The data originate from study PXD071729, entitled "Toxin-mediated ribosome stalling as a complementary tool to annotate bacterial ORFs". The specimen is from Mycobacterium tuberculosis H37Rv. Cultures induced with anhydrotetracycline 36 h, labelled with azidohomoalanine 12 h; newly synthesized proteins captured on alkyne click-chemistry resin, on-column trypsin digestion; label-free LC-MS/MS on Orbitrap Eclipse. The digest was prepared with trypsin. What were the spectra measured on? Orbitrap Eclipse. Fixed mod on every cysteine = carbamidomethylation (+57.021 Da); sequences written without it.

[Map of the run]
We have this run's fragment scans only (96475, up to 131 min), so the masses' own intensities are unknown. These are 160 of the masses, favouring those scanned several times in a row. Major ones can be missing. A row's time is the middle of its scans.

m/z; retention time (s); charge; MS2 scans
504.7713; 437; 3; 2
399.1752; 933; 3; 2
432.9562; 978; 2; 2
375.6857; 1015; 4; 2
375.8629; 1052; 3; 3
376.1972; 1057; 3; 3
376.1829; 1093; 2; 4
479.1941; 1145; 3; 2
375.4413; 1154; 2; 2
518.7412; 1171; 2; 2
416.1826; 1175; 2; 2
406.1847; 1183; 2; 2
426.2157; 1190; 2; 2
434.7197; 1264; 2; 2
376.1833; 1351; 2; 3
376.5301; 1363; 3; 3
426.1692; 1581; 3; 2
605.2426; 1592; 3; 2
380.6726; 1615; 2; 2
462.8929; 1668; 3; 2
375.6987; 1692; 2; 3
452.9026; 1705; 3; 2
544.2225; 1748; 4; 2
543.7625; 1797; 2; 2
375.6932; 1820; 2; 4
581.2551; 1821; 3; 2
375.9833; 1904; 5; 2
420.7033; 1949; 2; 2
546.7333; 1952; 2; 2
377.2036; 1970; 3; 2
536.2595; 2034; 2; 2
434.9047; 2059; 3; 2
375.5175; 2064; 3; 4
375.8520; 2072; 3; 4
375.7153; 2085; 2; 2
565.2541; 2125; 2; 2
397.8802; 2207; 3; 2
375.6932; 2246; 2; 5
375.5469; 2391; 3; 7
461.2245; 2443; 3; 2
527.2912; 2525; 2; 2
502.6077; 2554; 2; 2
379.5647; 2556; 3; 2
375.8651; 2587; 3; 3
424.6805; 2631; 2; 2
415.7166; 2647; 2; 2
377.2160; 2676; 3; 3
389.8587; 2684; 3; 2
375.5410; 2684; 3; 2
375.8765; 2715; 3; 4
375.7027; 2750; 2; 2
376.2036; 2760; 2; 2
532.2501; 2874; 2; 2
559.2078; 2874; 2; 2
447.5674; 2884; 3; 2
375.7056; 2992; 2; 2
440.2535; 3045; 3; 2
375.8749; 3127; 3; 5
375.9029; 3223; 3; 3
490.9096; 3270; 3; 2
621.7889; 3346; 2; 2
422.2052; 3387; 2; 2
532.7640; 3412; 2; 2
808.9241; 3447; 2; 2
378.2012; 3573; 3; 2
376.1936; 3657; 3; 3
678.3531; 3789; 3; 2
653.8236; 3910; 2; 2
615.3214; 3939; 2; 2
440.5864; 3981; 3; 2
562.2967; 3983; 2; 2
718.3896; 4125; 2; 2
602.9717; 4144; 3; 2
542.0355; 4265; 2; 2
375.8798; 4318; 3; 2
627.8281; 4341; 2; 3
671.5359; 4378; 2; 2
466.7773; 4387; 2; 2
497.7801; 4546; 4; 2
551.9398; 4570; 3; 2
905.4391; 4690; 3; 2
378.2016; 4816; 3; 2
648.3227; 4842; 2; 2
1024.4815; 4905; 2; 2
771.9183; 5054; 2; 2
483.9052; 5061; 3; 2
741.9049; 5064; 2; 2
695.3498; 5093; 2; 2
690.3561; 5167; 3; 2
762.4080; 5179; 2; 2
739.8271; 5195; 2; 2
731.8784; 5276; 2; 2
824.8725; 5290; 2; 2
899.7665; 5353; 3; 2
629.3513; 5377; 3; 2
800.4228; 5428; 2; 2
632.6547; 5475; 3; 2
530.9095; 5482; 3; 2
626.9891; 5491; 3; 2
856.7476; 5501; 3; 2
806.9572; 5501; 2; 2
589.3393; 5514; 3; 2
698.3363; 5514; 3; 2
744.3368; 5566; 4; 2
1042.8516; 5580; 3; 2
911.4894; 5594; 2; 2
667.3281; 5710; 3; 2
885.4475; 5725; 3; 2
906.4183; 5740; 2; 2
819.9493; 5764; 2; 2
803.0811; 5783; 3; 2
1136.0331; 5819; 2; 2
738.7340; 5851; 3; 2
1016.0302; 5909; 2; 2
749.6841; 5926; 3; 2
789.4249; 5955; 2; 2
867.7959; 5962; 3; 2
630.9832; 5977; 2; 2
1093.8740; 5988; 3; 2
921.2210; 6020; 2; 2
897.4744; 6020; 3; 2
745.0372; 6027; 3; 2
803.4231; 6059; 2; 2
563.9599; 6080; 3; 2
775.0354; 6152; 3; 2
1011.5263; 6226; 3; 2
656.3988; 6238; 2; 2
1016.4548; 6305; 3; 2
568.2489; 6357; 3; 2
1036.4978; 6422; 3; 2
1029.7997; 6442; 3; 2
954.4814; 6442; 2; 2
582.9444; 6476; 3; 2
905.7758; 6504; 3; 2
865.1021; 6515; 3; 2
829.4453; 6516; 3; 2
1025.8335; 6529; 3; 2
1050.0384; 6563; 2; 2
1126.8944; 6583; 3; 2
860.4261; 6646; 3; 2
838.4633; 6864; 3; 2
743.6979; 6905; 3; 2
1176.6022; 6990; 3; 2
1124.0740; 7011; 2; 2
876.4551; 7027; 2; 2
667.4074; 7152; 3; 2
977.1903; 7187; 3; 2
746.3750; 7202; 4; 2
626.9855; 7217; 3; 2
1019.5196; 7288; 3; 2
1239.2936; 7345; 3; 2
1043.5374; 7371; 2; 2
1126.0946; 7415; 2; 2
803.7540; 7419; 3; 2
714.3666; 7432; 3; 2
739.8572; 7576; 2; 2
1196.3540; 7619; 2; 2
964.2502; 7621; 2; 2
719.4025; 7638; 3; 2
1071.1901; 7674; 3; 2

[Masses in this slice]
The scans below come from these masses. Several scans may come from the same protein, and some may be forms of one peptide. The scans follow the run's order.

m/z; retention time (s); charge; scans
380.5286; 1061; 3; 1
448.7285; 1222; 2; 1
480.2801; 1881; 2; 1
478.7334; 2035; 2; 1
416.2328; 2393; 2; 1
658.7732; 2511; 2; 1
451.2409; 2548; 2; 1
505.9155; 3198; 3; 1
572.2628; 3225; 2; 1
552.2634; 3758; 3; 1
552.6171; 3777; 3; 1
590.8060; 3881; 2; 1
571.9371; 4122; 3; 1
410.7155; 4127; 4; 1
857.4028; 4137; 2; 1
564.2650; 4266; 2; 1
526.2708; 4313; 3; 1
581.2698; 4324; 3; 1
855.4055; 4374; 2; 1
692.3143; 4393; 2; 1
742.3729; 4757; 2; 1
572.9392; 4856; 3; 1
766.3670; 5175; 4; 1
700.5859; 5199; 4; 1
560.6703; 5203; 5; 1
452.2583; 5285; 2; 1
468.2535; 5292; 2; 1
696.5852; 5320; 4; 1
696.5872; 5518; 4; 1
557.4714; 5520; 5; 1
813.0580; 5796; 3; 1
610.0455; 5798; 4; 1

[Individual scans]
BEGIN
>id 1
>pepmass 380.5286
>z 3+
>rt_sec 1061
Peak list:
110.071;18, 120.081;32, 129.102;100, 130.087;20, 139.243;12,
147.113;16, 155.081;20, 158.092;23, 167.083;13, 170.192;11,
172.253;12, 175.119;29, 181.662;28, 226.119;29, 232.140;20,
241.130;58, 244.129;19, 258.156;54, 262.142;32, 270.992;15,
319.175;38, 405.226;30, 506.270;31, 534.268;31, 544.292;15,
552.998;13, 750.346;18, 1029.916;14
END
What each peak is: 147.113 = y1 +K; 262.142 = y2 +D; 258.156 = b2 +TR; 405.226 = b3 +F; 534.268 = b4 +E; 750.346 = b6 +TD; 129.102 = y1-H2O; 130.087 = y1-NH3; 244.129 = y2-H2O; 241.130 = b2-NH3; 120.081 = immonium F
Putative peptide: TRFETDKDK, probability 0.99
Source protein: Adenosylhomocysteinase (ahcY, P9WGV3)

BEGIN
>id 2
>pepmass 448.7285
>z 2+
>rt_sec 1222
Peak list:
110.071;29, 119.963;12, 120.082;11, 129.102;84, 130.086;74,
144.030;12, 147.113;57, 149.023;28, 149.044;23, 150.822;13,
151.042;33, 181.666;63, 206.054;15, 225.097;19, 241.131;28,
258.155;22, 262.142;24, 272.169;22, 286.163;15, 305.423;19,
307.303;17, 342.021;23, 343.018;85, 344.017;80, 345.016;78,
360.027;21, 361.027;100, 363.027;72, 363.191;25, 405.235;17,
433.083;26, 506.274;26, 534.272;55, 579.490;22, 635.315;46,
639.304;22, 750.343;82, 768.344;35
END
Compared with scan 1, this peptide measures about 243.12 Da lighter. Recurring here: that scan's b2, b4, b6, y1 and y2.
What each peak is: 147.113 = y1 +K; 262.142 = y2 +D; 363.191 = y3 +T; 639.304 = y5 +FE; 258.155 = b2 +TR; 534.272 = b4 +FE; 635.315 = b5 +T; 750.343 = b6 +D; 129.102 = y1-H2O; 130.086 = y1-NH3; 241.131 = b2-NH3; 506.274 = a4; 120.082 = immonium F
Putative peptide: TRFETDK, probability 0.99
Source protein: Adenosylhomocysteinase (ahcY, P9WGV3)

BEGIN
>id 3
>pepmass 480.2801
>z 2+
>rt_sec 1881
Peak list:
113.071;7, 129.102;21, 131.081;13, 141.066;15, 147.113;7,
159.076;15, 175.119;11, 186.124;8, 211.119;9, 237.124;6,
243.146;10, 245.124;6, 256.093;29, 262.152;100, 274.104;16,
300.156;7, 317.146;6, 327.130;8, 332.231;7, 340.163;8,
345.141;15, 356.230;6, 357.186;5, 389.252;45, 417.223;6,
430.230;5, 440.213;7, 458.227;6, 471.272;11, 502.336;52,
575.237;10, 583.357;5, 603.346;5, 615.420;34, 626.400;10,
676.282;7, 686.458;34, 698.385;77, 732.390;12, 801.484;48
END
What each peak is: 147.113 = y1 +K; 332.231 = y3 +GK; 389.252 = y4 +G; 502.336 = y5 +I; 615.420 = y6 +L; 686.458 = y7 +A; 801.484 = y8 +D; 159.076 = b2 +GT; 274.104 = b3 +D; 345.141 = b4 +A; 458.227 = b5 +L; 129.102 = y1-H2O; 141.066 = b2-H2O; 256.093 = b3-H2O; 327.130 = b4-H2O; 440.213 = b5-H2O; 131.081 = a2; 317.146 = a4; 430.230 = a5; 471.272 = p-H2O²⁺; 186.124 = internal GK; 243.146 = internal GGK; 300.156 = internal DAL; 356.230 = internal IGGK
Putative peptide: GTDALIGGKK, probability 0.99
Source protein: Adenosylhomocysteinase (ahcY, P9WGV3)
Probably co-isolated: AREILDSR (2+), giving 175.119 = y1; 262.152 = y2; 357.186 = b3; 583.357 = b5; 603.346 = y5; 698.385 = b6; 732.390 = y6

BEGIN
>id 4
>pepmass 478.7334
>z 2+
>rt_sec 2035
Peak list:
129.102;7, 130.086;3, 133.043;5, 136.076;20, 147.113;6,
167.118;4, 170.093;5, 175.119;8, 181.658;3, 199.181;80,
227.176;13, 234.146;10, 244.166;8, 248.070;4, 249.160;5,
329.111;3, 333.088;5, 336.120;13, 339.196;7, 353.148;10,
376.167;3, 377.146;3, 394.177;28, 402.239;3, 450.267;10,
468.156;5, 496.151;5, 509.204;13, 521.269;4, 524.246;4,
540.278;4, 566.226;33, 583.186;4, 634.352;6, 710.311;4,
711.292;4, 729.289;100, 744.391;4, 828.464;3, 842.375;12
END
What each peak is: none made
Putative peptide: unassigned
Seems to contain ions of: IIYGDCSK (2+), giving 147.113 = y1; 227.176 = b2; 234.146 = y2; 394.177 = y3; 509.204 = y4; 566.226 = y5; 729.289 = y6; 842.375 = y7

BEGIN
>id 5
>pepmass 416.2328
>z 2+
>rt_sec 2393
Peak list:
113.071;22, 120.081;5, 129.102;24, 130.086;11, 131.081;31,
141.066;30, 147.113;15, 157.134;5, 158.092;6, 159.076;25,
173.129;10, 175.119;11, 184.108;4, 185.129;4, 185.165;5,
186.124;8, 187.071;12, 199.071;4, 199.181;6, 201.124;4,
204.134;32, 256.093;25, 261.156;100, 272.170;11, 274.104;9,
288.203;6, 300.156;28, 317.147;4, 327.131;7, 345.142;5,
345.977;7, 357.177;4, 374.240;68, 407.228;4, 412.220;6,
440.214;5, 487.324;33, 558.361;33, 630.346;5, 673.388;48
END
Against scan 3, this peptide measures about 128.09 Da lighter. Recurring here: that scan's b2, b3, b4 and y1. Shifted by that mass: scan 3's y3 to 204.134 (y2 here), y4 to 261.156 (y3 here), y5 to 374.240 (y4 here), y6 to 487.324 (y5 here), y7 to 558.361 (y6 here).
What each peak is: 147.113 = y1 +K; 204.134 = y2 +G; 261.156 = y3 +G; 374.240 = y4 +I; 487.324 = y5 +L; 558.361 = y6 +A; 673.388 = y7 +D; 159.076 = b2 +GT; 274.104 = b3 +D; 345.142 = b4 +A; 129.102 = y1-H2O; 130.086 = y1-NH3; 186.124 = y2-H2O; 141.066 = b2-H2O; 256.093 = b3-H2O; 327.131 = b4-H2O; 440.214 = b5-H2O; 131.081 = a2; 317.147 = a4; 407.228 = p-H2O²⁺; 157.134 = internal AL-CO; 185.129 = internal AL; 187.071 = internal DA; 300.156 = internal DAL
Putative peptide: GTDALIGGK, probability 0.99
Source protein: Adenosylhomocysteinase (ahcY, P9WGV3)

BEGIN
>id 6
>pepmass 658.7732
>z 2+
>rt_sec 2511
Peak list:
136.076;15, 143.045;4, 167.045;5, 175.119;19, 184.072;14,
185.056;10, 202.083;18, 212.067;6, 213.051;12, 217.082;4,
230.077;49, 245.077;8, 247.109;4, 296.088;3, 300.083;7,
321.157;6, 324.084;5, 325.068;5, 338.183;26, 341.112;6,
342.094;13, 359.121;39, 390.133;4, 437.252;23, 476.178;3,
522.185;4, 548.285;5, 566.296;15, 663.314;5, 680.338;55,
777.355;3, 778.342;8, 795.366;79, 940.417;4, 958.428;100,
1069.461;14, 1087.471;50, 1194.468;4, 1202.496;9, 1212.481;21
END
What each peak is: 175.119 = y1 +R; 338.183 = y2 +Y; 437.252 = y3 +V; 566.296 = y4 +E; 680.338 = y5 +N; 795.366 = y6 +D; 958.428 = y7 +Y; 1087.471 = y8 +E; 1202.496 = y9 +D; 230.077 = b2 +ND; 359.121 = b3 +E; 522.185 = b4 +Y; 321.157 = y2-NH3; 548.285 = y4-H2O; 663.314 = y5-NH3; 777.355 = y6-H2O; 778.342 = y6-NH3; 940.417 = y7-H2O; 1069.461 = y8-H2O; 212.067 = b2-H2O; 213.051 = b2-NH3; 341.112 = b3-H2O; 342.094 = b3-NH3; 202.083 = a2; 217.082 = internal DE-CO; 245.077 = internal DE; 136.076 = immonium Y
Putative peptide: NDEYDNEVYR, probability 0.99
Source protein: Adenosylhomocysteinase (ahcY, P9WGV3)

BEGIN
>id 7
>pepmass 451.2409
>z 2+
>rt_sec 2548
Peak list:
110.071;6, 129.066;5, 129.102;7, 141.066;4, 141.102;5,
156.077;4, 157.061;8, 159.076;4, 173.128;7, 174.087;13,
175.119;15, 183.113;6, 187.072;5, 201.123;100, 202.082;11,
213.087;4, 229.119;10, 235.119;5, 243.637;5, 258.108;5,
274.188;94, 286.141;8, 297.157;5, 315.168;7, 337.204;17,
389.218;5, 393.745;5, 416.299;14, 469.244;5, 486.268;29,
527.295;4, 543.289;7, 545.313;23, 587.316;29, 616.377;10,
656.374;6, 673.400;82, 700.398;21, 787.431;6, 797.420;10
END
What each peak is: 175.119 = y1 +R; 274.188 = y2 +V; 389.218 = y3 +D; 486.268 = y4 +P; 243.637 = y4²⁺; 587.316 = y5 +T; 700.398 = y6 +L; 787.431 = y7 +S; 202.082 = b2 +NS; 315.168 = b3 +L; 469.244 = y4-NH3; 297.157 = b3-H2O; 174.087 = a2; 173.128 = internal SL-CO; 183.113 = internal SL-H2O; 201.123 = internal SL; 213.087 = internal PD
Putative peptide: NSLTPDVR, probability 0.99
Source protein: Adenosylhomocysteinase (ahcY, P9WGV3)
Probably co-isolated: DLGAELRK (2+), giving 229.119 = b2; 286.141 = b3; 416.299 = y3; 616.377 = y5; 673.400 = y6

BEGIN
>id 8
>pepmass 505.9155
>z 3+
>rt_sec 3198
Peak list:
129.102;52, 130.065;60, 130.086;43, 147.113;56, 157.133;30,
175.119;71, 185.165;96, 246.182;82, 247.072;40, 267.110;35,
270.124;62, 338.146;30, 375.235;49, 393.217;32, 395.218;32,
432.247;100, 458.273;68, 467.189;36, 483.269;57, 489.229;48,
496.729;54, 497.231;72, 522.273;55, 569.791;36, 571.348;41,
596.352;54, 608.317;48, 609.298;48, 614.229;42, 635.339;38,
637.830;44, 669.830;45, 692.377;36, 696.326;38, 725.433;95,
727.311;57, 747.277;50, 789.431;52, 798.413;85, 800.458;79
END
What each peak is: 175.119 = y1 +R; 375.235 = y3 +SL; 522.273 = y4 +M[Oxidation]; 692.377 = y6 +GL; 789.431 = y7 +P; 395.218 = y7²⁺; 727.311 = b6; 458.273 = y4-CH4SO; 725.433 = y7-CH4SO; 157.133 = a2
Putative peptide: IAEHEM[Oxidation]PGLM[Oxidation]SLR, probability 0.90
Source protein: Adenosylhomocysteinase (ahcY, P9WGV3)

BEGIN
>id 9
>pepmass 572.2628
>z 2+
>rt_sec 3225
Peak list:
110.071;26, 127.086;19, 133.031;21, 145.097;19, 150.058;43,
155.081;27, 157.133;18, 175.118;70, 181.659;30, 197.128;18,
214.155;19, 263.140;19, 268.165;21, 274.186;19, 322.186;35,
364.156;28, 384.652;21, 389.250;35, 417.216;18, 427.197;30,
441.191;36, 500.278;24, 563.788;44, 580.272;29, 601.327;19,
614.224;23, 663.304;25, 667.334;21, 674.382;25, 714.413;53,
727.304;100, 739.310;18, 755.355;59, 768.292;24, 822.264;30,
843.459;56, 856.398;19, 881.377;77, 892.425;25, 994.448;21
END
Against scan 8, this peptide measures about 372.21 Da lighter. The peaks in common include scan 8's b6. Moved by the same mass: that scan's y4 to 150.058 (y1 here), y7 to 417.216 (y4 here).
What each peak is: 150.058 = y1 +M; 263.140 = y2 +L; 417.216 = y4 +PG; 580.272 = b5; 727.304 = b6 +M[Oxidation]; 364.156 = b6²⁺; 881.377 = b8 +PG; 441.191 = b8²⁺; 994.448 = b9 +L; 663.304 = b6-CH4SO; 157.133 = a2; 268.165 = internal PGL; 110.071 = immonium H
Putative peptide: IAEHEM[Oxidation]PGLM, probability 0.60; something else, probability 0.40
Source protein: Adenosylhomocysteinase (ahcY, P9WGV3), if the peptide is right

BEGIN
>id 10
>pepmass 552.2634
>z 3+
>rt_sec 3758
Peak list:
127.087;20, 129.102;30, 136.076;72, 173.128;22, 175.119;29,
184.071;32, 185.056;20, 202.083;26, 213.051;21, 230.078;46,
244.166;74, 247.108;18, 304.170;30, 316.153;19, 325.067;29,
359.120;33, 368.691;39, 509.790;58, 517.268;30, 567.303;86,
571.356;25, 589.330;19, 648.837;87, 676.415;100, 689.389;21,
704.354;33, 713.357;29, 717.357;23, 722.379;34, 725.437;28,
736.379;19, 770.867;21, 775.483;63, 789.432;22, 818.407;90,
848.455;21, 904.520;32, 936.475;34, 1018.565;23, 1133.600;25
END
Compared with scan 6, this peptide measures about 338.24 Da heavier. The peaks in common include scan 6's b2 and b3. Shifted by that mass: that scan's y2 to 676.415 (y5 here), y3 to 775.483 (y6 here), y4 to 904.520 (y7 here), y5 to 1018.565 (y8 here), y6 to 1133.600 (y9 here).
What each peak is: 244.166 = y2 +PK; 676.415 = y5 +YRL; 775.483 = y6 +V; 904.520 = y7 +E; 1018.565 = y8 +N; 509.790 = y8²⁺; 1133.600 = y9 +D; 567.303 = y9²⁺; 648.837 = y10²⁺ +Y; 713.357 = y11²⁺ +E; 770.867 = y12²⁺ +D; 230.078 = b2 +ND; 359.120 = b3 +E; 129.102 = y1-H2O; 704.354 = y11-H2O²⁺; 213.051 = b2-NH3; 202.083 = a2; 136.076 = immonium Y
Putative peptide: NDEYDNEVYRLPK, probability 0.99
Source protein: Adenosylhomocysteinase (ahcY, P9WGV3)

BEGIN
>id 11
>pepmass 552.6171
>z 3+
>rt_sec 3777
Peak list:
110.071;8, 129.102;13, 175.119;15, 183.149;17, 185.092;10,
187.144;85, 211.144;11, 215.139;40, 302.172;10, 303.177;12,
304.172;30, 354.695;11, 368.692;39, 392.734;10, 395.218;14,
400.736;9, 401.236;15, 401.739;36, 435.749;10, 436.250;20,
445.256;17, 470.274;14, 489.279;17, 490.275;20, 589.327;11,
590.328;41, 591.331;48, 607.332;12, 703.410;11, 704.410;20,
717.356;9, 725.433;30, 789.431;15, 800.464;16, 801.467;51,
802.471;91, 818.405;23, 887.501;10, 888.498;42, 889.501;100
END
Relative to scan 8, the neutral mass is about 140.10 Da heavier. The peaks in common include that scan's y1, y7 and y7²⁺.
What each peak is: 175.119 = y1 +R; 789.431 = y7; 395.218 = y7²⁺; 470.274 = b4; 607.332 = b5 +H; 304.172 = b5²⁺; 368.692 = b6²⁺ +E; 725.433 = y7-CH4SO; 589.327 = b5-H2O; 110.071 = immonium H
Putative peptide: RIAEHEMPGLM[Oxidation]SLR, probability 0.80; something else, probability 0.20
Source protein: Adenosylhomocysteinase (ahcY, P9WGV3), if the peptide is right

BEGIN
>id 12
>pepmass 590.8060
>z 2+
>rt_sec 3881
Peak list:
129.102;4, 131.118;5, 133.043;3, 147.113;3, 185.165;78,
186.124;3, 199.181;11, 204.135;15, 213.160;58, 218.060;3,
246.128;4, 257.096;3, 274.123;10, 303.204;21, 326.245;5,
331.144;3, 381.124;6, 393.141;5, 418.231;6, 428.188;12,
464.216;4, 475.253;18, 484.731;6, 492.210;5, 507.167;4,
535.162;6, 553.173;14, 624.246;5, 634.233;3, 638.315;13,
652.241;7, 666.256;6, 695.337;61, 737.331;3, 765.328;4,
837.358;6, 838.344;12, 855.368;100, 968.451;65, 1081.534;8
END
What each peak is: 147.113 = y1 +K; 204.135 = y2 +G; 303.204 = y3 +V; 418.231 = y4 +D; 475.253 = y5 +G; 638.315 = y6 +Y; 695.337 = y7 +G; 855.368 = y8 +C; 428.188 = y8²⁺; 968.451 = y9 +I; 484.731 = y9²⁺; 1081.534 = y10 +L; 213.160 = b2 +VL; 326.245 = b3 +I; 129.102 = y1-H2O; 186.124 = y2-H2O; 837.358 = y8-H2O; 838.344 = y8-NH3; 185.165 = a2; 218.060 = internal CG; 246.128 = internal IC-CO; 274.123 = internal IC; 331.144 = internal ICG; 381.124 = internal CGY; 393.141 = internal GYGD; 133.043 = immonium C(cam)
Putative peptide: VLICGYGDVGK, probability 0.99
Source protein: Adenosylhomocysteinase (ahcY, P9WGV3)

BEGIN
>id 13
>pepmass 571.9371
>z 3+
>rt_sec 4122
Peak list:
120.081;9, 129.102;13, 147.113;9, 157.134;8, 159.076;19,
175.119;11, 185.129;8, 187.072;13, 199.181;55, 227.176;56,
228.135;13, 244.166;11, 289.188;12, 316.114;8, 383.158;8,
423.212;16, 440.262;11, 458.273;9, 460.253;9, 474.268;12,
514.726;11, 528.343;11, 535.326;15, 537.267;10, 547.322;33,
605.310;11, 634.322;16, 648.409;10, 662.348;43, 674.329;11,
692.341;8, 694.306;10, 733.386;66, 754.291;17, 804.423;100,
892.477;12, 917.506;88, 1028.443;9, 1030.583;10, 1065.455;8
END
What each peak is: 147.113 = y1 +K; 537.267 = y4 +AEW[Trp->Kynurenin]; 634.322 = y5 +P; 694.306 = y12²⁺; 228.135 = b3 +AGV; 129.102 = y1-H2O
Putative peptide: AGVVPPAEEDDPAEW[Trp->Kynurenin]K, probability 0.40; something else, probability 0.60
Source protein: Adenosylhomocysteinase (ahcY, P9WGV3), if the peptide is right

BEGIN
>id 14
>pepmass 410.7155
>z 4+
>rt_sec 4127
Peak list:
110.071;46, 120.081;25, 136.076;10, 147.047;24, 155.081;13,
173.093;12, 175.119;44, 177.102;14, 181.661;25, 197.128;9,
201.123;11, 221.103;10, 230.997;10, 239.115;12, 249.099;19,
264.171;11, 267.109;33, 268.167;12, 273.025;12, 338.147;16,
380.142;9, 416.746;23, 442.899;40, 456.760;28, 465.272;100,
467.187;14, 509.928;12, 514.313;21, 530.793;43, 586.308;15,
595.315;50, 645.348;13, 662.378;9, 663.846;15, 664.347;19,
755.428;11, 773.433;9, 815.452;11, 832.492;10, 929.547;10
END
What each peak is: 175.119 = y1 +R; 662.378 = y5; 832.492 = y7 +GL; 416.746 = y7²⁺; 929.547 = y8 +P; 465.272 = y8²⁺; 530.793 = y9²⁺ +M; 595.315 = y10²⁺ +E; 663.846 = y11²⁺ +H; 442.899 = y11³⁺; 514.313 = y4-NH3; 645.348 = y5-NH3; 815.452 = y7-NH3; 456.760 = y8-NH3²⁺; 586.308 = y10-H2O²⁺; 155.081 = internal PG; 201.123 = internal SL; 239.115 = internal EH-CO; 249.099 = internal EH-H2O; 267.109 = internal EH; 268.167 = internal PGL; 338.147 = internal AEH; 467.187 = internal AEHE; 110.071 = immonium H; 664.347 = y11²⁺+i
Putative peptide: IAEHEMPGLMSLRR, probability 0.99
Source protein: Adenosylhomocysteinase (ahcY, P9WGV3)

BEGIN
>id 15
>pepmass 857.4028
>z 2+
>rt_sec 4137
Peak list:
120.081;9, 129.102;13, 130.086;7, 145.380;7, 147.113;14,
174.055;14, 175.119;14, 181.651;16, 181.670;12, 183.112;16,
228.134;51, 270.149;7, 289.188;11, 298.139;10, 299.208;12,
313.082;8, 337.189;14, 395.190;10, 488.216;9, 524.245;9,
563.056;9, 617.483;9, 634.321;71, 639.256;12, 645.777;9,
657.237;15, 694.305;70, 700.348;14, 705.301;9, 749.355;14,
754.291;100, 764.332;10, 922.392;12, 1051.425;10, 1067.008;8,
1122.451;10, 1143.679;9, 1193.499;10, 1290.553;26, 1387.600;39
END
What each peak is: 147.113 = y1 +K; 337.189 = y2 +W[Trp->Kynurenin]; 634.321 = y5 +PAE; 749.355 = y6 +D; 1122.451 = y9 +EED; 1193.499 = y10 +A; 1290.553 = y11 +P; 645.777 = y11²⁺; 1387.600 = y12 +P; 694.305 = y12²⁺; 228.134 = b3 +AGV; 129.102 = y1-H2O; 130.086 = y1-NH3; 298.139 = internal PAE; 395.190 = internal PPAE; 488.216 = internal PAEW[Trp->Kynurenin]; 657.237 = internal PAEEDD
Putative peptide: AGVVPPAEEDDPAEW[Trp->Kynurenin]K, probability 0.90
Source protein: Adenosylhomocysteinase (ahcY, P9WGV3)

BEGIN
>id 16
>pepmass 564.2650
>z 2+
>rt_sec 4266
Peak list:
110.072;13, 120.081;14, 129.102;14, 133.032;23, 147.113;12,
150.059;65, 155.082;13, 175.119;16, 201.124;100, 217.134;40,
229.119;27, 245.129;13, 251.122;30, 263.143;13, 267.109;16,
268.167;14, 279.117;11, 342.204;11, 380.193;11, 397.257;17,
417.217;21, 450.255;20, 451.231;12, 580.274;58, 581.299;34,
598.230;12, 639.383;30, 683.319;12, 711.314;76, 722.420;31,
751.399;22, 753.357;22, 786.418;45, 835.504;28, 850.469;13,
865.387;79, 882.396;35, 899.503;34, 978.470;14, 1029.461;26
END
What each peak is: 150.059 = y1 +M; 263.143 = y2 +L; 417.217 = y4 +PG; 451.231 = b4; 580.274 = b5 +E; 711.314 = b6 +M; 865.387 = b8 +PG; 978.470 = b9 +L; 683.319 = a6; 268.167 = internal PGL; 110.072 = immonium H
Putative peptide: IAEHEMPGLM, probability 0.99
Source protein: Adenosylhomocysteinase (ahcY, P9WGV3)

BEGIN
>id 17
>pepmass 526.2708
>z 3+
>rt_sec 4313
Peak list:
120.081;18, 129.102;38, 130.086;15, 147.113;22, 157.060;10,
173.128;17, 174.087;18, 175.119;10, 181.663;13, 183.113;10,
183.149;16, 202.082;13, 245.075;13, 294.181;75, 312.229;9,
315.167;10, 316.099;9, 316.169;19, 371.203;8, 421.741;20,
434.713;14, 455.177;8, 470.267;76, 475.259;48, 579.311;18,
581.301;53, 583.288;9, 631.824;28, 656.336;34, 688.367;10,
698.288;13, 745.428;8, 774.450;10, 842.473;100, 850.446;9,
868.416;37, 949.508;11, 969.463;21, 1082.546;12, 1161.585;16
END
Relative to scan 7, this peptide measures about 675.32 Da heavier. The peaks in common include that scan's b2 and b3. Moved by the same mass, divided by the ion's charge: that scan's y1 to 850.446 (y7 here), y2 to 949.508 (y8 here), y4 to 1161.585 (y10 here), y4²⁺ to 581.301 (y10²⁺ here).
What each peak is: 147.113 = y1 +K; 294.181 = y2 +F; 579.311 = y5 +GID; 850.446 = y7 +RN[Deamidated]; 949.508 = y8 +V; 475.259 = y8²⁺; 1161.585 = y10 +PD; 581.301 = y10²⁺; 631.824 = y11²⁺ +T; 688.367 = y12²⁺ +L; 202.082 = b2 +NS; 315.167 = b3 +L; 129.102 = y1-H2O; 130.086 = y1-NH3; 174.087 = a2; 371.203 = internal DVR; 583.288 = internal PDVRN[Deamidated]; 120.081 = immonium F
Putative peptide: NSLTPDVRN[Deamidated]GIDFK, probability 0.98
Source protein: Adenosylhomocysteinase (ahcY, P9WGV3)

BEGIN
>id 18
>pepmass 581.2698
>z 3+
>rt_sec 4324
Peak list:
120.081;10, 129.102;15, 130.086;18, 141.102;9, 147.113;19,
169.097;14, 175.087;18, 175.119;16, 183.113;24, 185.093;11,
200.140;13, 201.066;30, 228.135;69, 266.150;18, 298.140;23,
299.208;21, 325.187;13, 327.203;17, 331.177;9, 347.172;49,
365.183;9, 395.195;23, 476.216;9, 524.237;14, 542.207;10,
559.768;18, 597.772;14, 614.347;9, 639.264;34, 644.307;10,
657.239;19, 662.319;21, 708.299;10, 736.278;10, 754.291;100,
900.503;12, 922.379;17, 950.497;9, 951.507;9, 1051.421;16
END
What each peak is: 147.113 = y1 +K; 365.183 = y2 +W[Dioxidation]; 662.319 = y5 +PAE; 708.299 = y12²⁺; 228.135 = b3 +AGV; 327.203 = b4 +V; 129.102 = y1-H2O; 130.086 = y1-NH3; 347.172 = y2-H2O; 476.216 = y3-H2O; 644.307 = y5-H2O; 200.140 = a3; 299.208 = a4; 266.150 = internal PPA; 298.140 = internal PAE; 395.195 = internal PPAE; 524.237 = internal PPAEE; 542.207 = internal PAEED; 639.264 = internal PPAEED; 657.239 = internal PAEEDD
Putative peptide: AGVVPPAEEDDPAEW[Dioxidation]K, probability 0.40; something else, probability 0.60
Source protein: Adenosylhomocysteinase (ahcY, P9WGV3), if the peptide is right

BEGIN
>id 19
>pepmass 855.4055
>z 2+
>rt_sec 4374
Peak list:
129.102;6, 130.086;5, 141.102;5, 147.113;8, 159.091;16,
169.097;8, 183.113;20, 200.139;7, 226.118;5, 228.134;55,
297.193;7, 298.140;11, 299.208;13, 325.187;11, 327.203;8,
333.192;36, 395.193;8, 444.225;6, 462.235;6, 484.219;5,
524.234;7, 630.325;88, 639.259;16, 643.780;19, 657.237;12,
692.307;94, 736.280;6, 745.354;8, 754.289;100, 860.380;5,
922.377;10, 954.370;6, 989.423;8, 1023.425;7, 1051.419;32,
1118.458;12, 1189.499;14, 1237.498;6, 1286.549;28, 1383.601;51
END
Relative to scan 15, the neutral mass is about 3.99 Da lighter. Shared peaks include that scan's b3 and y1. Moved by the same mass: that scan's y2 to 333.192, y5 to 630.325, y6 to 745.354, y9 to 1118.458, y10 to 1189.499.
What each peak is: 147.113 = y1 +K; 333.192 = y2 +W; 462.235 = y3 +E; 630.325 = y5 +PA; 745.354 = y6 +D; 860.380 = y7 +D; 989.423 = y8 +E; 1118.458 = y9 +E; 1189.499 = y10 +A; 1286.549 = y11 +P; 643.780 = y11²⁺; 1383.601 = y12 +P; 692.307 = y12²⁺; 228.134 = b3 +AGV; 327.203 = b4 +V; 129.102 = y1-H2O; 130.086 = y1-NH3; 444.225 = y3-H2O; 200.139 = a3; 299.208 = a4; 141.102 = internal PA-CO; 169.097 = internal PA; 298.140 = internal PAE; 395.193 = internal PPAE; 484.219 = internal PAEW; 524.234 = internal PPAEE; 639.259 = internal PPAEED; 657.237 = internal PAEEDD; 159.091 = immonium W
Putative peptide: AGVVPPAEEDDPAEWK, probability 0.99
Source protein: Adenosylhomocysteinase (ahcY, P9WGV3)

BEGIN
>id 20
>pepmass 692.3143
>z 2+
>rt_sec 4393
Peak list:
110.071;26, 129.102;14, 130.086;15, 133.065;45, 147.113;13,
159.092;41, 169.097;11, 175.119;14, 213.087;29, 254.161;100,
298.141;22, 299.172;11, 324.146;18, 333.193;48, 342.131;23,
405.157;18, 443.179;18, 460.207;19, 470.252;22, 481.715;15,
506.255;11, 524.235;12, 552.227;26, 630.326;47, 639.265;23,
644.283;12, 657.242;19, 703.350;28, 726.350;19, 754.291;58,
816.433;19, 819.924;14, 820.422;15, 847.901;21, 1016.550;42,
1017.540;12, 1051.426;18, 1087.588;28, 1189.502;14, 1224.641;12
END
Relative to scan 19, this peptide measures about 326.18 Da lighter. Shared peaks include that scan's y1, y2, y5 and y10.
What each peak is: 147.113 = y1 +K; 333.193 = y2 +W; 630.326 = y5 +PAE; 1189.502 = y10; 524.235 = b5; 639.265 = b6 +D; 754.291 = b7 +D; 1051.426 = b10 +PAE; 129.102 = y1-H2O; 130.086 = y1-NH3; 298.141 = internal PAE; 657.242 = internal PAEEDD; 159.092 = immonium W
Putative peptide: PPAEEDDPAEWK, probability 0.90
Source protein: Adenosylhomocysteinase (ahcY, P9WGV3)

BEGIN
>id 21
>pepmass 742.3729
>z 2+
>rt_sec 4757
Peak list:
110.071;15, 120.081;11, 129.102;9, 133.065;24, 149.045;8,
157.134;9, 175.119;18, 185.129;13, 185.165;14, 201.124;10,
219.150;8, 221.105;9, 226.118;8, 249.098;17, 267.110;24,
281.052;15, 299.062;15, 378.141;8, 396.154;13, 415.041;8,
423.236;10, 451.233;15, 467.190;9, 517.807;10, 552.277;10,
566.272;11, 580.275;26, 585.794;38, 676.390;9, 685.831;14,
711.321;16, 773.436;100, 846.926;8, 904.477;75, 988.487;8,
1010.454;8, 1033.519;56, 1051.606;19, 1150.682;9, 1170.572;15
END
Compared with scan 14, this peptide measures about 156.10 Da lighter. The peaks in common include scan 14's y1. Moved by the same mass, divided by the ion's charge: scan 14's y7 to 676.390 (y6 here), y8 to 773.436 (y7 here), y11²⁺ to 585.794 (y10²⁺ here).
What each peak is: 175.119 = y1 +R; 676.390 = y6; 773.436 = y7 +P; 904.477 = y8 +M; 1033.519 = y9 +E; 1170.572 = y10 +H; 585.794 = y10²⁺; 685.831 = y12²⁺ +AE; 185.129 = b2 +IA; 451.233 = b4 +EH; 580.275 = b5 +E; 711.321 = b6 +M; 157.134 = a2; 423.236 = a4; 552.277 = a5; 201.124 = internal SL; 249.098 = internal EH-H2O; 267.110 = internal EH; 378.141 = internal EHE-H2O; 396.154 = internal EHE; 467.190 = internal AEHE; 110.071 = immonium H
Putative peptide: IAEHEMPGLMSLR, probability 0.99
Source protein: Adenosylhomocysteinase (ahcY, P9WGV3)

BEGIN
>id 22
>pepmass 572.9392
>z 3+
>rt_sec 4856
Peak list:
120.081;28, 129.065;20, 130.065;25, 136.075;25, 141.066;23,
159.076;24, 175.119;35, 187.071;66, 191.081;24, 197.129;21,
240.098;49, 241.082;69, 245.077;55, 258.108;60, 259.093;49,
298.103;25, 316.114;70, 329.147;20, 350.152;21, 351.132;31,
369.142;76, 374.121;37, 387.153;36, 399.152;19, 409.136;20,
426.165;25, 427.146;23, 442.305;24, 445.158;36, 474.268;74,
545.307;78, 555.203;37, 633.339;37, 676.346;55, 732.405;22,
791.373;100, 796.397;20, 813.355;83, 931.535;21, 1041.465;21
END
What each peak is: 175.119 = y1 +R; 474.268 = y4 +GLE; 545.307 = y5 +A; 676.346 = y6 +M; 791.373 = y7 +D; 813.355 = b7; 1041.465 = b9 +ID; 120.081 = immonium F
Putative peptide: IGHFDNEIDMAGLER, probability 0.90
Source protein: Adenosylhomocysteinase (ahcY, P9WGV3)

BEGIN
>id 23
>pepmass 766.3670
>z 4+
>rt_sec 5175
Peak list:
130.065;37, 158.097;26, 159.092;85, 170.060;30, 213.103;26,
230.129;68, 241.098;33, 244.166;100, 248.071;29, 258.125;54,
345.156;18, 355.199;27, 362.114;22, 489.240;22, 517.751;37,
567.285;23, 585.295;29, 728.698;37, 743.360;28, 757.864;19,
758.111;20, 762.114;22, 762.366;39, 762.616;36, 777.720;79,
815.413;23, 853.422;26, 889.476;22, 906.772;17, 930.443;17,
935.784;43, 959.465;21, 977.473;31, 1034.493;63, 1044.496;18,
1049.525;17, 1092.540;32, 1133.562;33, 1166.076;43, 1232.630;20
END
What each peak is: 244.166 = y2 +PK; 585.295 = y5 +PDE; 743.360 = y7 +GT; 977.473 = y9 +PH; 489.240 = y9²⁺; 1034.493 = y10 +G; 517.751 = y10²⁺; 1133.562 = y11 +V; 567.285 = y11²⁺; 1232.630 = y12 +V; 1092.540 = y22²⁺; 728.698 = y22³⁺; 1166.076 = y23²⁺ +F; 777.720 = y23³⁺; 815.413 = y24³⁺ +I; 853.422 = y25³⁺ +N; 906.772 = y26³⁺ +C; 935.784 = y27³⁺ +S; 959.465 = y28³⁺ +A; 258.125 = b2 +WA; 345.156 = b3 +S; 355.199 = y3-H2O; 230.129 = a2; 762.114 = p-NH3⁴⁺; 248.071 = internal SC; 362.114 = internal SCN; 159.092 = immonium W; 762.366 = p-NH3⁴⁺+i; 762.616 = p-NH3⁴⁺+2i
Putative peptide: WASCNIFSTQDHAAAAVVVGPHGTPDEPK, probability 0.99
Source protein: Adenosylhomocysteinase (ahcY, P9WGV3)

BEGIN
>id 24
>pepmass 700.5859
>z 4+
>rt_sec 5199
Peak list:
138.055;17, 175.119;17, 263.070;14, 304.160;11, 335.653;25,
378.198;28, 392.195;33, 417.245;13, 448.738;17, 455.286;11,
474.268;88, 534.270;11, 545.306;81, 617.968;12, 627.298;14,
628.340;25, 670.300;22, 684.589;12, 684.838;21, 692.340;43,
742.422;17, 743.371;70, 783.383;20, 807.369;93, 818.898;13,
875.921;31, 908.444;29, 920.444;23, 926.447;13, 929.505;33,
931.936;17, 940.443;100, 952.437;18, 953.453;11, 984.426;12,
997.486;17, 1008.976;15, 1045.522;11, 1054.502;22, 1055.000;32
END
Compared with scan 22, the neutral mass is about 1082.52 Da heavier. Recurring here: that scan's y1, y4 and y5.
What each peak is: 175.119 = y1 +R; 304.160 = y2 +E; 417.245 = y3 +L; 474.268 = y4 +G; 545.306 = y5 +A; 692.340 = y6 +M[Oxidation]; 807.369 = y7 +D; 920.444 = y8 +I; 952.437 = y17²⁺; 1008.976 = y18²⁺ +L; 670.300 = b6; 335.653 = b6²⁺; 783.383 = b7 +I; 392.195 = b7²⁺; 448.738 = b8²⁺ +L; 534.270 = b10²⁺ +GN; 818.898 = b15²⁺; 875.921 = b16²⁺ +N; 940.443 = b17²⁺ +E; 627.298 = b17³⁺; 1054.502 = b19²⁺ +ID; 628.340 = y6-CH4SO; 743.371 = y7-CH4SO; 931.936 = b17-NH3²⁺; 684.589 = p-CH4SO⁴⁺; 263.070 = internal DM[Oxidation]; 684.838 = p-CH4SO⁴⁺+i; 1055.000 = b19²⁺+i
Putative peptide: AM[Oxidation]KDHAILGNIGHFDNEIDM[Oxidation]AGLER, probability 0.99
Source protein: Adenosylhomocysteinase (ahcY, P9WGV3)

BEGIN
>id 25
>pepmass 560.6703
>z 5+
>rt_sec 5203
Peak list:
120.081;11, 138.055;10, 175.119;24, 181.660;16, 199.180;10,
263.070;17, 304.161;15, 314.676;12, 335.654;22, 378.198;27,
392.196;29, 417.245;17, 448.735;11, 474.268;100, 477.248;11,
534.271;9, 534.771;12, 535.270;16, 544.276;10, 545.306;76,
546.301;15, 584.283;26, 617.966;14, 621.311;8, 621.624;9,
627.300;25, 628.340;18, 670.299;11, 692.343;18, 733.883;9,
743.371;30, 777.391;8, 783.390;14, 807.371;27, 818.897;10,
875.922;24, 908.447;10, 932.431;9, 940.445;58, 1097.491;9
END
Same neutral mass as scan 24, in a different charge state and at about the same time. Shared peaks include scan 24's b17³⁺, y1, y2, y3, y4, y5, y6 and y7.
What each peak is: 175.119 = y1 +R; 304.161 = y2 +E; 417.245 = y3 +L; 474.268 = y4 +G; 545.306 = y5 +A; 692.343 = y6 +M[Oxidation]; 807.371 = y7 +D; 670.299 = b6; 335.654 = b6²⁺; 783.390 = b7 +I; 392.196 = b7²⁺; 448.735 = b8²⁺ +L; 477.248 = b9²⁺ +G; 534.271 = b10²⁺ +N; 818.897 = b15²⁺; 875.922 = b16²⁺ +N; 584.283 = b16³⁺; 940.445 = b17²⁺ +E; 627.300 = b17³⁺; 628.340 = y6-CH4SO; 743.371 = y7-CH4SO; 263.070 = internal DM[Oxidation]; 120.081 = immonium F; 534.771 = b10²⁺+i
Putative peptide: AM[Oxidation]KDHAILGNIGHFDNEIDM[Oxidation]AGLER, probability 0.99
Source protein: Adenosylhomocysteinase (ahcY, P9WGV3)

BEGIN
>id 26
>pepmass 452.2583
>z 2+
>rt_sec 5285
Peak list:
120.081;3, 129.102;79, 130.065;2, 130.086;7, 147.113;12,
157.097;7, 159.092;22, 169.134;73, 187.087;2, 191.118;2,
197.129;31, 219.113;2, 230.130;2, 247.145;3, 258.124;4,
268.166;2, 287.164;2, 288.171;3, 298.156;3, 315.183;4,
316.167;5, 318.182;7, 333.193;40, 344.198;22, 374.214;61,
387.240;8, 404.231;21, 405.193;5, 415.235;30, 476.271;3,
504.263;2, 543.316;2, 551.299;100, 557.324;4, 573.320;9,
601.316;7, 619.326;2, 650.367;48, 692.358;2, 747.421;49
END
What each peak is: 147.113 = y1 +K; 333.193 = y2 +W; 404.231 = y3 +A; 551.299 = y4 +F; 650.367 = y5 +V; 747.421 = y6 +P; 374.214 = y6²⁺; 157.097 = b2 +GV; 130.086 = y1-NH3; 315.183 = y2-H2O; 316.167 = y2-NH3; 415.235 = y7-NH3²⁺; 129.102 = a2; 169.134 = internal VP-CO; 191.118 = internal FA-CO; 197.129 = internal VP; 219.113 = internal FA; 230.130 = internal AW-CO; 247.145 = internal VF; 258.124 = internal AW; 318.182 = internal VFA; 344.198 = internal PVF; 405.193 = internal FAW; 504.263 = internal VFAW; 601.316 = internal PVFAW; 120.081 = immonium F; 159.092 = immonium W
Putative peptide: GVPVFAWK, probability 0.99
Source protein: Adenosylhomocysteinase (ahcY, P9WGV3)

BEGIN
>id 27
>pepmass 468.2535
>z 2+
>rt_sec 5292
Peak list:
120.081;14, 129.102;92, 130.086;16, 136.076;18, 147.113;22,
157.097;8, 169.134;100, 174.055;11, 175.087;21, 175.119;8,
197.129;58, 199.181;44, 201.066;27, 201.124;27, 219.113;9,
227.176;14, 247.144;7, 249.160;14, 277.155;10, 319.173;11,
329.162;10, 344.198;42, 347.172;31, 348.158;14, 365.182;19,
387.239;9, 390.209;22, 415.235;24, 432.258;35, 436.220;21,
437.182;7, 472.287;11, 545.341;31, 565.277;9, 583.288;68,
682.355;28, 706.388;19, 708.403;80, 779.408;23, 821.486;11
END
Against scan 26, the neutral mass is about 31.99 Da heavier. The peaks in common include that scan's b2 and y1. Moved by the same mass: scan 26's y2 to 365.182, y3 to 436.220, y4 to 583.288, y5 to 682.355, y6 to 779.408.
What each peak is: 147.113 = y1 +K; 365.182 = y2 +W[Dioxidation]; 436.220 = y3 +A; 583.288 = y4 +F; 682.355 = y5 +V; 779.408 = y6 +P; 390.209 = y6²⁺; 157.097 = b2 +GV; 130.086 = y1-NH3; 347.172 = y2-H2O; 348.158 = y2-NH3; 565.277 = y4-H2O; 129.102 = a2; 344.198 = internal PVF; 415.235 = internal PVFA; 437.182 = internal FAW[Dioxidation]; 120.081 = immonium F
Putative peptide: GVPVFAW[Dioxidation]K, probability 0.90
Source protein: Adenosylhomocysteinase (ahcY, P9WGV3)

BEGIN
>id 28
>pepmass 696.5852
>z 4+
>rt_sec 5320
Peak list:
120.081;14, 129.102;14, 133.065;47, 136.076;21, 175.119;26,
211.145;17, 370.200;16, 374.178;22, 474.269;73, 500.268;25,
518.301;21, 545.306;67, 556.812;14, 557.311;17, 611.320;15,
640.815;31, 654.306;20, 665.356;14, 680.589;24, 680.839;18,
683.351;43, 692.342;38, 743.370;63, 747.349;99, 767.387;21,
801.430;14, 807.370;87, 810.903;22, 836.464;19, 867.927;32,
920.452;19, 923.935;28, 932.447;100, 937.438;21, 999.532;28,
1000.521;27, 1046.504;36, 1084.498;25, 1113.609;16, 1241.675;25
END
Against scan 24, the neutral mass is about 16.00 Da lighter. Recurring here: that scan's y1, y4, y5, y6, y7 and y8. Moved by the same mass, divided by the ion's charge: scan 24's b6 to 654.306, b7 to 767.387, b15²⁺ to 810.903, b16²⁺ to 867.927, b17²⁺ to 932.447.
What each peak is: 175.119 = y1 +R; 474.269 = y4 +GLE; 545.306 = y5 +A; 692.342 = y6 +M[Oxidation]; 807.370 = y7 +D; 920.452 = y8 +I; 923.935 = y16²⁺; 654.306 = b6; 767.387 = b7 +I; 810.903 = b15²⁺; 867.927 = b16²⁺ +N; 932.447 = b17²⁺ +E; 1046.504 = b19²⁺ +ID; 743.370 = y7-CH4SO; 680.589 = p-CH4SO⁴⁺; 120.081 = immonium F; 680.839 = p-CH4SO⁴⁺+i
Putative peptide: AMKDHAILGNIGHFDNEIDM[Oxidation]AGLER, probability 0.99
Source protein: Adenosylhomocysteinase (ahcY, P9WGV3)

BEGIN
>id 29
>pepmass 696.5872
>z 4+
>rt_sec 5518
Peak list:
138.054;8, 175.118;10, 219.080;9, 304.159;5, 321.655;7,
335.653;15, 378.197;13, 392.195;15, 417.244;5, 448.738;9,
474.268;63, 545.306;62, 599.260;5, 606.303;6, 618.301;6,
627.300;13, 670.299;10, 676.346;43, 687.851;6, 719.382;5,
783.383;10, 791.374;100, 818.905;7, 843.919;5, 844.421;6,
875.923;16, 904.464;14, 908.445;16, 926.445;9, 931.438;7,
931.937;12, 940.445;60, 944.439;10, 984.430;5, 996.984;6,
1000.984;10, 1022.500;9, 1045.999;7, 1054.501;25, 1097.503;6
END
Same precursor as scan 28, but 3 min later. A modification may sit on another residue here, which would move the fragments between the two sites. The peaks in common include that scan's y1, y4 and y5.
What each peak is: 175.118 = y1 +R; 304.159 = y2 +E; 417.244 = y3 +L; 474.268 = y4 +G; 545.306 = y5 +A; 676.346 = y6 +M; 791.374 = y7 +D; 904.464 = y8 +I; 944.439 = y17²⁺; 1000.984 = y18²⁺ +L; 219.080 = b2 +AM[Oxidation]; 599.260 = b5 +KDH; 670.299 = b6 +A; 335.653 = b6²⁺; 783.383 = b7 +I; 392.195 = b7²⁺; 448.738 = b8²⁺ +L; 687.851 = b13²⁺; 818.905 = b15²⁺ +FD; 875.923 = b16²⁺ +N; 940.445 = b17²⁺ +E; 627.300 = b17³⁺; 996.984 = b18²⁺ +I; 1054.501 = b19²⁺ +D; 606.303 = b6-CH4SO; 719.382 = b7-CH4SO; 931.438 = b17-H2O²⁺; 931.937 = b17-NH3²⁺
Putative peptide: AM[Oxidation]KDHAILGNIGHFDNEIDMAGLER, probability 0.99
Source protein: Adenosylhomocysteinase (ahcY, P9WGV3)

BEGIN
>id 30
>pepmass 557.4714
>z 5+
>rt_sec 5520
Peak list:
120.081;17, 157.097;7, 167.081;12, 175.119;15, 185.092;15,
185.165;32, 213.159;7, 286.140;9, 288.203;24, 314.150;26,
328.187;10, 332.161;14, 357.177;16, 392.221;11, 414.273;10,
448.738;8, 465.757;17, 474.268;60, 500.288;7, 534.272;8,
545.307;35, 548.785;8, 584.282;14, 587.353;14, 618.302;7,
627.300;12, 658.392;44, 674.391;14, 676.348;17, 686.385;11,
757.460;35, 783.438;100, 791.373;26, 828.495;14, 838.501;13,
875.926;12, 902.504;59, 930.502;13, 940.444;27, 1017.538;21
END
The same neutral mass as scan 29, in a different charge state and at about the same time. Shared peaks include scan 29's b16²⁺, b17²⁺, b17³⁺, y1, y4, y5, y6 and y7.
What each peak is: 175.119 = y1 +R; 474.268 = y4 +GLE; 545.307 = y5 +A; 676.348 = y6 +M; 791.373 = y7 +D; 448.738 = b8²⁺; 534.272 = b10²⁺ +GN; 875.926 = b16²⁺; 584.282 = b16³⁺; 940.444 = b17²⁺ +E; 627.300 = b17³⁺; 120.081 = immonium F
Putative peptide: AM[Oxidation]KDHAILGNIGHFDNEIDMAGLER, probability 0.90
Source protein: Adenosylhomocysteinase (ahcY, P9WGV3)
Probably co-isolated: GDLAVAIDALR (2+), giving 286.140 = b3; 288.203 = y2; 357.177 = b4; 587.353 = y5; 658.392 = y6; 757.460 = y7; 828.495 = y8

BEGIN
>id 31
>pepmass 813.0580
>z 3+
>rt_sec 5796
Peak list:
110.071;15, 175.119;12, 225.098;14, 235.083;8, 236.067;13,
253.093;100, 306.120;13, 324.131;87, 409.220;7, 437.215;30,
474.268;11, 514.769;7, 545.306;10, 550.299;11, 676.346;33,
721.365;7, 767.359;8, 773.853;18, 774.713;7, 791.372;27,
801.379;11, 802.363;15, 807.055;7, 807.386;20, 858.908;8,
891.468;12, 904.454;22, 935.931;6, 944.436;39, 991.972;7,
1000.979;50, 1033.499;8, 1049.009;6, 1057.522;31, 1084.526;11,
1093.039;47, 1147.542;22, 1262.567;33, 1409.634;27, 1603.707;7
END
Compared with scan 22, the neutral mass is about 720.36 Da heavier. Recurring here: scan 22's y1, y4, y5, y6 and y7.
What each peak is: 175.119 = y1 +R; 474.268 = y4 +GLE; 545.306 = y5 +A; 676.346 = y6 +M; 791.372 = y7 +D; 904.454 = y8 +I; 1033.499 = y9 +E; 1147.542 = y10 +N; 1262.567 = y11 +D; 1409.634 = y12 +F; 773.853 = y13²⁺ +H; 1603.707 = y14 +G; 802.363 = y14²⁺; 858.908 = y15²⁺ +I; 944.436 = y17²⁺ +GN; 1000.979 = y18²⁺ +L; 1057.522 = y19²⁺ +I; 1093.039 = y20²⁺ +A; 774.713 = y21³⁺ +H; 253.093 = b2 +DH; 324.131 = b3 +A; 437.215 = b4 +I; 550.299 = b5 +L; 721.365 = b7 +GN; 891.468 = b9 +IG; 514.769 = b10²⁺ +H; 767.359 = b14²⁺; 935.931 = y17-NH3²⁺; 991.972 = y18-H2O²⁺; 1049.009 = y19-NH3²⁺; 1084.526 = y20-NH3²⁺; 235.083 = b2-H2O; 306.120 = b3-H2O; 225.098 = a2; 409.220 = a4; 807.055 = p-H2O³⁺; 807.386 = p-NH3³⁺; 110.071 = immonium H
Putative peptide: DHAILGNIGHFDNEIDMAGLER, probability 0.99
Source protein: Adenosylhomocysteinase (ahcY, P9WGV3)

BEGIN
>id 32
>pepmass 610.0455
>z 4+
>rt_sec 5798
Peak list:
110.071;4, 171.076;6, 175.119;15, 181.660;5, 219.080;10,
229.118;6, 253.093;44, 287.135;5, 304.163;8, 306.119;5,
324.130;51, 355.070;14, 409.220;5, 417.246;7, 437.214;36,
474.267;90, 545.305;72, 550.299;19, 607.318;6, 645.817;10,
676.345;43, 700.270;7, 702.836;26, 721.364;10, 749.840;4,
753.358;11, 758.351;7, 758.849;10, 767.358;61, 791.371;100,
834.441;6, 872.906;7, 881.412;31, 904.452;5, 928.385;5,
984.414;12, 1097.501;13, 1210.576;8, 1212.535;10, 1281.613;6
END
Same neutral mass as scan 31, at another charge and at about the same time. Recurring here: that scan's b7, b14²⁺, y1, y4, y5, y6, y7 and y8.
What each peak is: 175.119 = y1 +R; 304.163 = y2 +E; 417.246 = y3 +L; 474.267 = y4 +G; 545.305 = y5 +A; 676.345 = y6 +M; 791.371 = y7 +D; 904.452 = y8 +I; 253.093 = b2 +DH; 324.130 = b3 +A; 437.214 = b4 +I; 550.299 = b5 +L; 607.318 = b6 +G; 721.364 = b7 +N; 834.441 = b8 +I; 645.817 = b12²⁺; 702.836 = b13²⁺ +N; 767.358 = b14²⁺ +E; 881.412 = b16²⁺ +ID; 287.135 = y2-NH3; 306.119 = b3-H2O; 758.351 = b14-H2O²⁺; 758.849 = b14-NH3²⁺; 872.906 = b16-NH3²⁺; 409.220 = a4; 229.118 = internal ID; 110.071 = immonium H
Putative peptide: DHAILGNIGHFDNEIDMAGLER, probability 0.99
Source protein: Adenosylhomocysteinase (ahcY, P9WGV3)

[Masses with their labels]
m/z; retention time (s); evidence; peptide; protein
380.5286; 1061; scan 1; TRFETDKDK; ahcY
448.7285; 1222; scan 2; TRFETDK; ahcY
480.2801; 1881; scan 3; GTDALIGGKK; ahcY
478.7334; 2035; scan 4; unassigned; -
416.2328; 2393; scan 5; GTDALIGGK; ahcY
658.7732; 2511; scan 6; NDEYDNEVYR; ahcY
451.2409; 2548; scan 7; NSLTPDVR; ahcY
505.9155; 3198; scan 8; IAEHEM[Oxidation]PGLM[Oxidation]SLR; ahcY
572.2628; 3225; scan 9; IAEHEM[Oxidation]PGLM (uncertain); ahcY, if the peptide is right
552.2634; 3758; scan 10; NDEYDNEVYRLPK; ahcY
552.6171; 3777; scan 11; RIAEHEMPGLM[Oxidation]SLR (uncertain); ahcY, if the peptide is right
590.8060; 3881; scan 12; VLICGYGDVGK; ahcY
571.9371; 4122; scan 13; AGVVPPAEEDDPAEW[Trp->Kynurenin]K (only a guess); ahcY, if the peptide is right
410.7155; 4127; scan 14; IAEHEMPGLMSLRR; ahcY
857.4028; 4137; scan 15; AGVVPPAEEDDPAEW[Trp->Kynurenin]K; ahcY
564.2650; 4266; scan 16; IAEHEMPGLM; ahcY
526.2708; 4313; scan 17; NSLTPDVRN[Deamidated]GIDFK; ahcY
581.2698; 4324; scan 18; AGVVPPAEEDDPAEW[Dioxidation]K (only a guess); ahcY, if the peptide is right
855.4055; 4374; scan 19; AGVVPPAEEDDPAEWK; ahcY
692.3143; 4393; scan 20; PPAEEDDPAEWK; ahcY
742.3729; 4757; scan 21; IAEHEMPGLMSLR; ahcY
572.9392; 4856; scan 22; IGHFDNEIDMAGLER; ahcY
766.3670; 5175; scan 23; WASCNIFSTQDHAAAAVVVGPHGTPDEPK; ahcY
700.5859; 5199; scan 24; AM[Oxidation]KDHAILGNIGHFDNEIDM[Oxidation]AGLER; ahcY
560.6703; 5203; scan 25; AM[Oxidation]KDHAILGNIGHFDNEIDM[Oxidation]AGLER; ahcY
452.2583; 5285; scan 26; GVPVFAWK; ahcY
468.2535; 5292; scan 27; GVPVFAW[Dioxidation]K; ahcY
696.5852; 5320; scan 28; AMKDHAILGNIGHFDNEIDM[Oxidation]AGLER; ahcY
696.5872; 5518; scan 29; AM[Oxidation]KDHAILGNIGHFDNEIDMAGLER; ahcY
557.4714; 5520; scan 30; AM[Oxidation]KDHAILGNIGHFDNEIDMAGLER; ahcY
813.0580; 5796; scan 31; DHAILGNIGHFDNEIDMAGLER; ahcY
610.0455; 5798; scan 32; DHAILGNIGHFDNEIDMAGLER; ahcY

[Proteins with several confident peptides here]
- Scans 1, 2, 3, 5, 6, 7, 8, 10, 12, 14, 15, 16, 17, 19, 20, 21, 22, 23, 24, 25, 26, 27, 28, 29, 30, 31 and 32: 19 peptides of Adenosylhomocysteinase (ahcY, P9WGV3). These scans cover residues 9-22, 38-51, 90-126, 173-188, 196-204, 268-288, 351-375 and 439-451 of its 495 residues. Scans 9, 11, 13 and 18 may belong here too.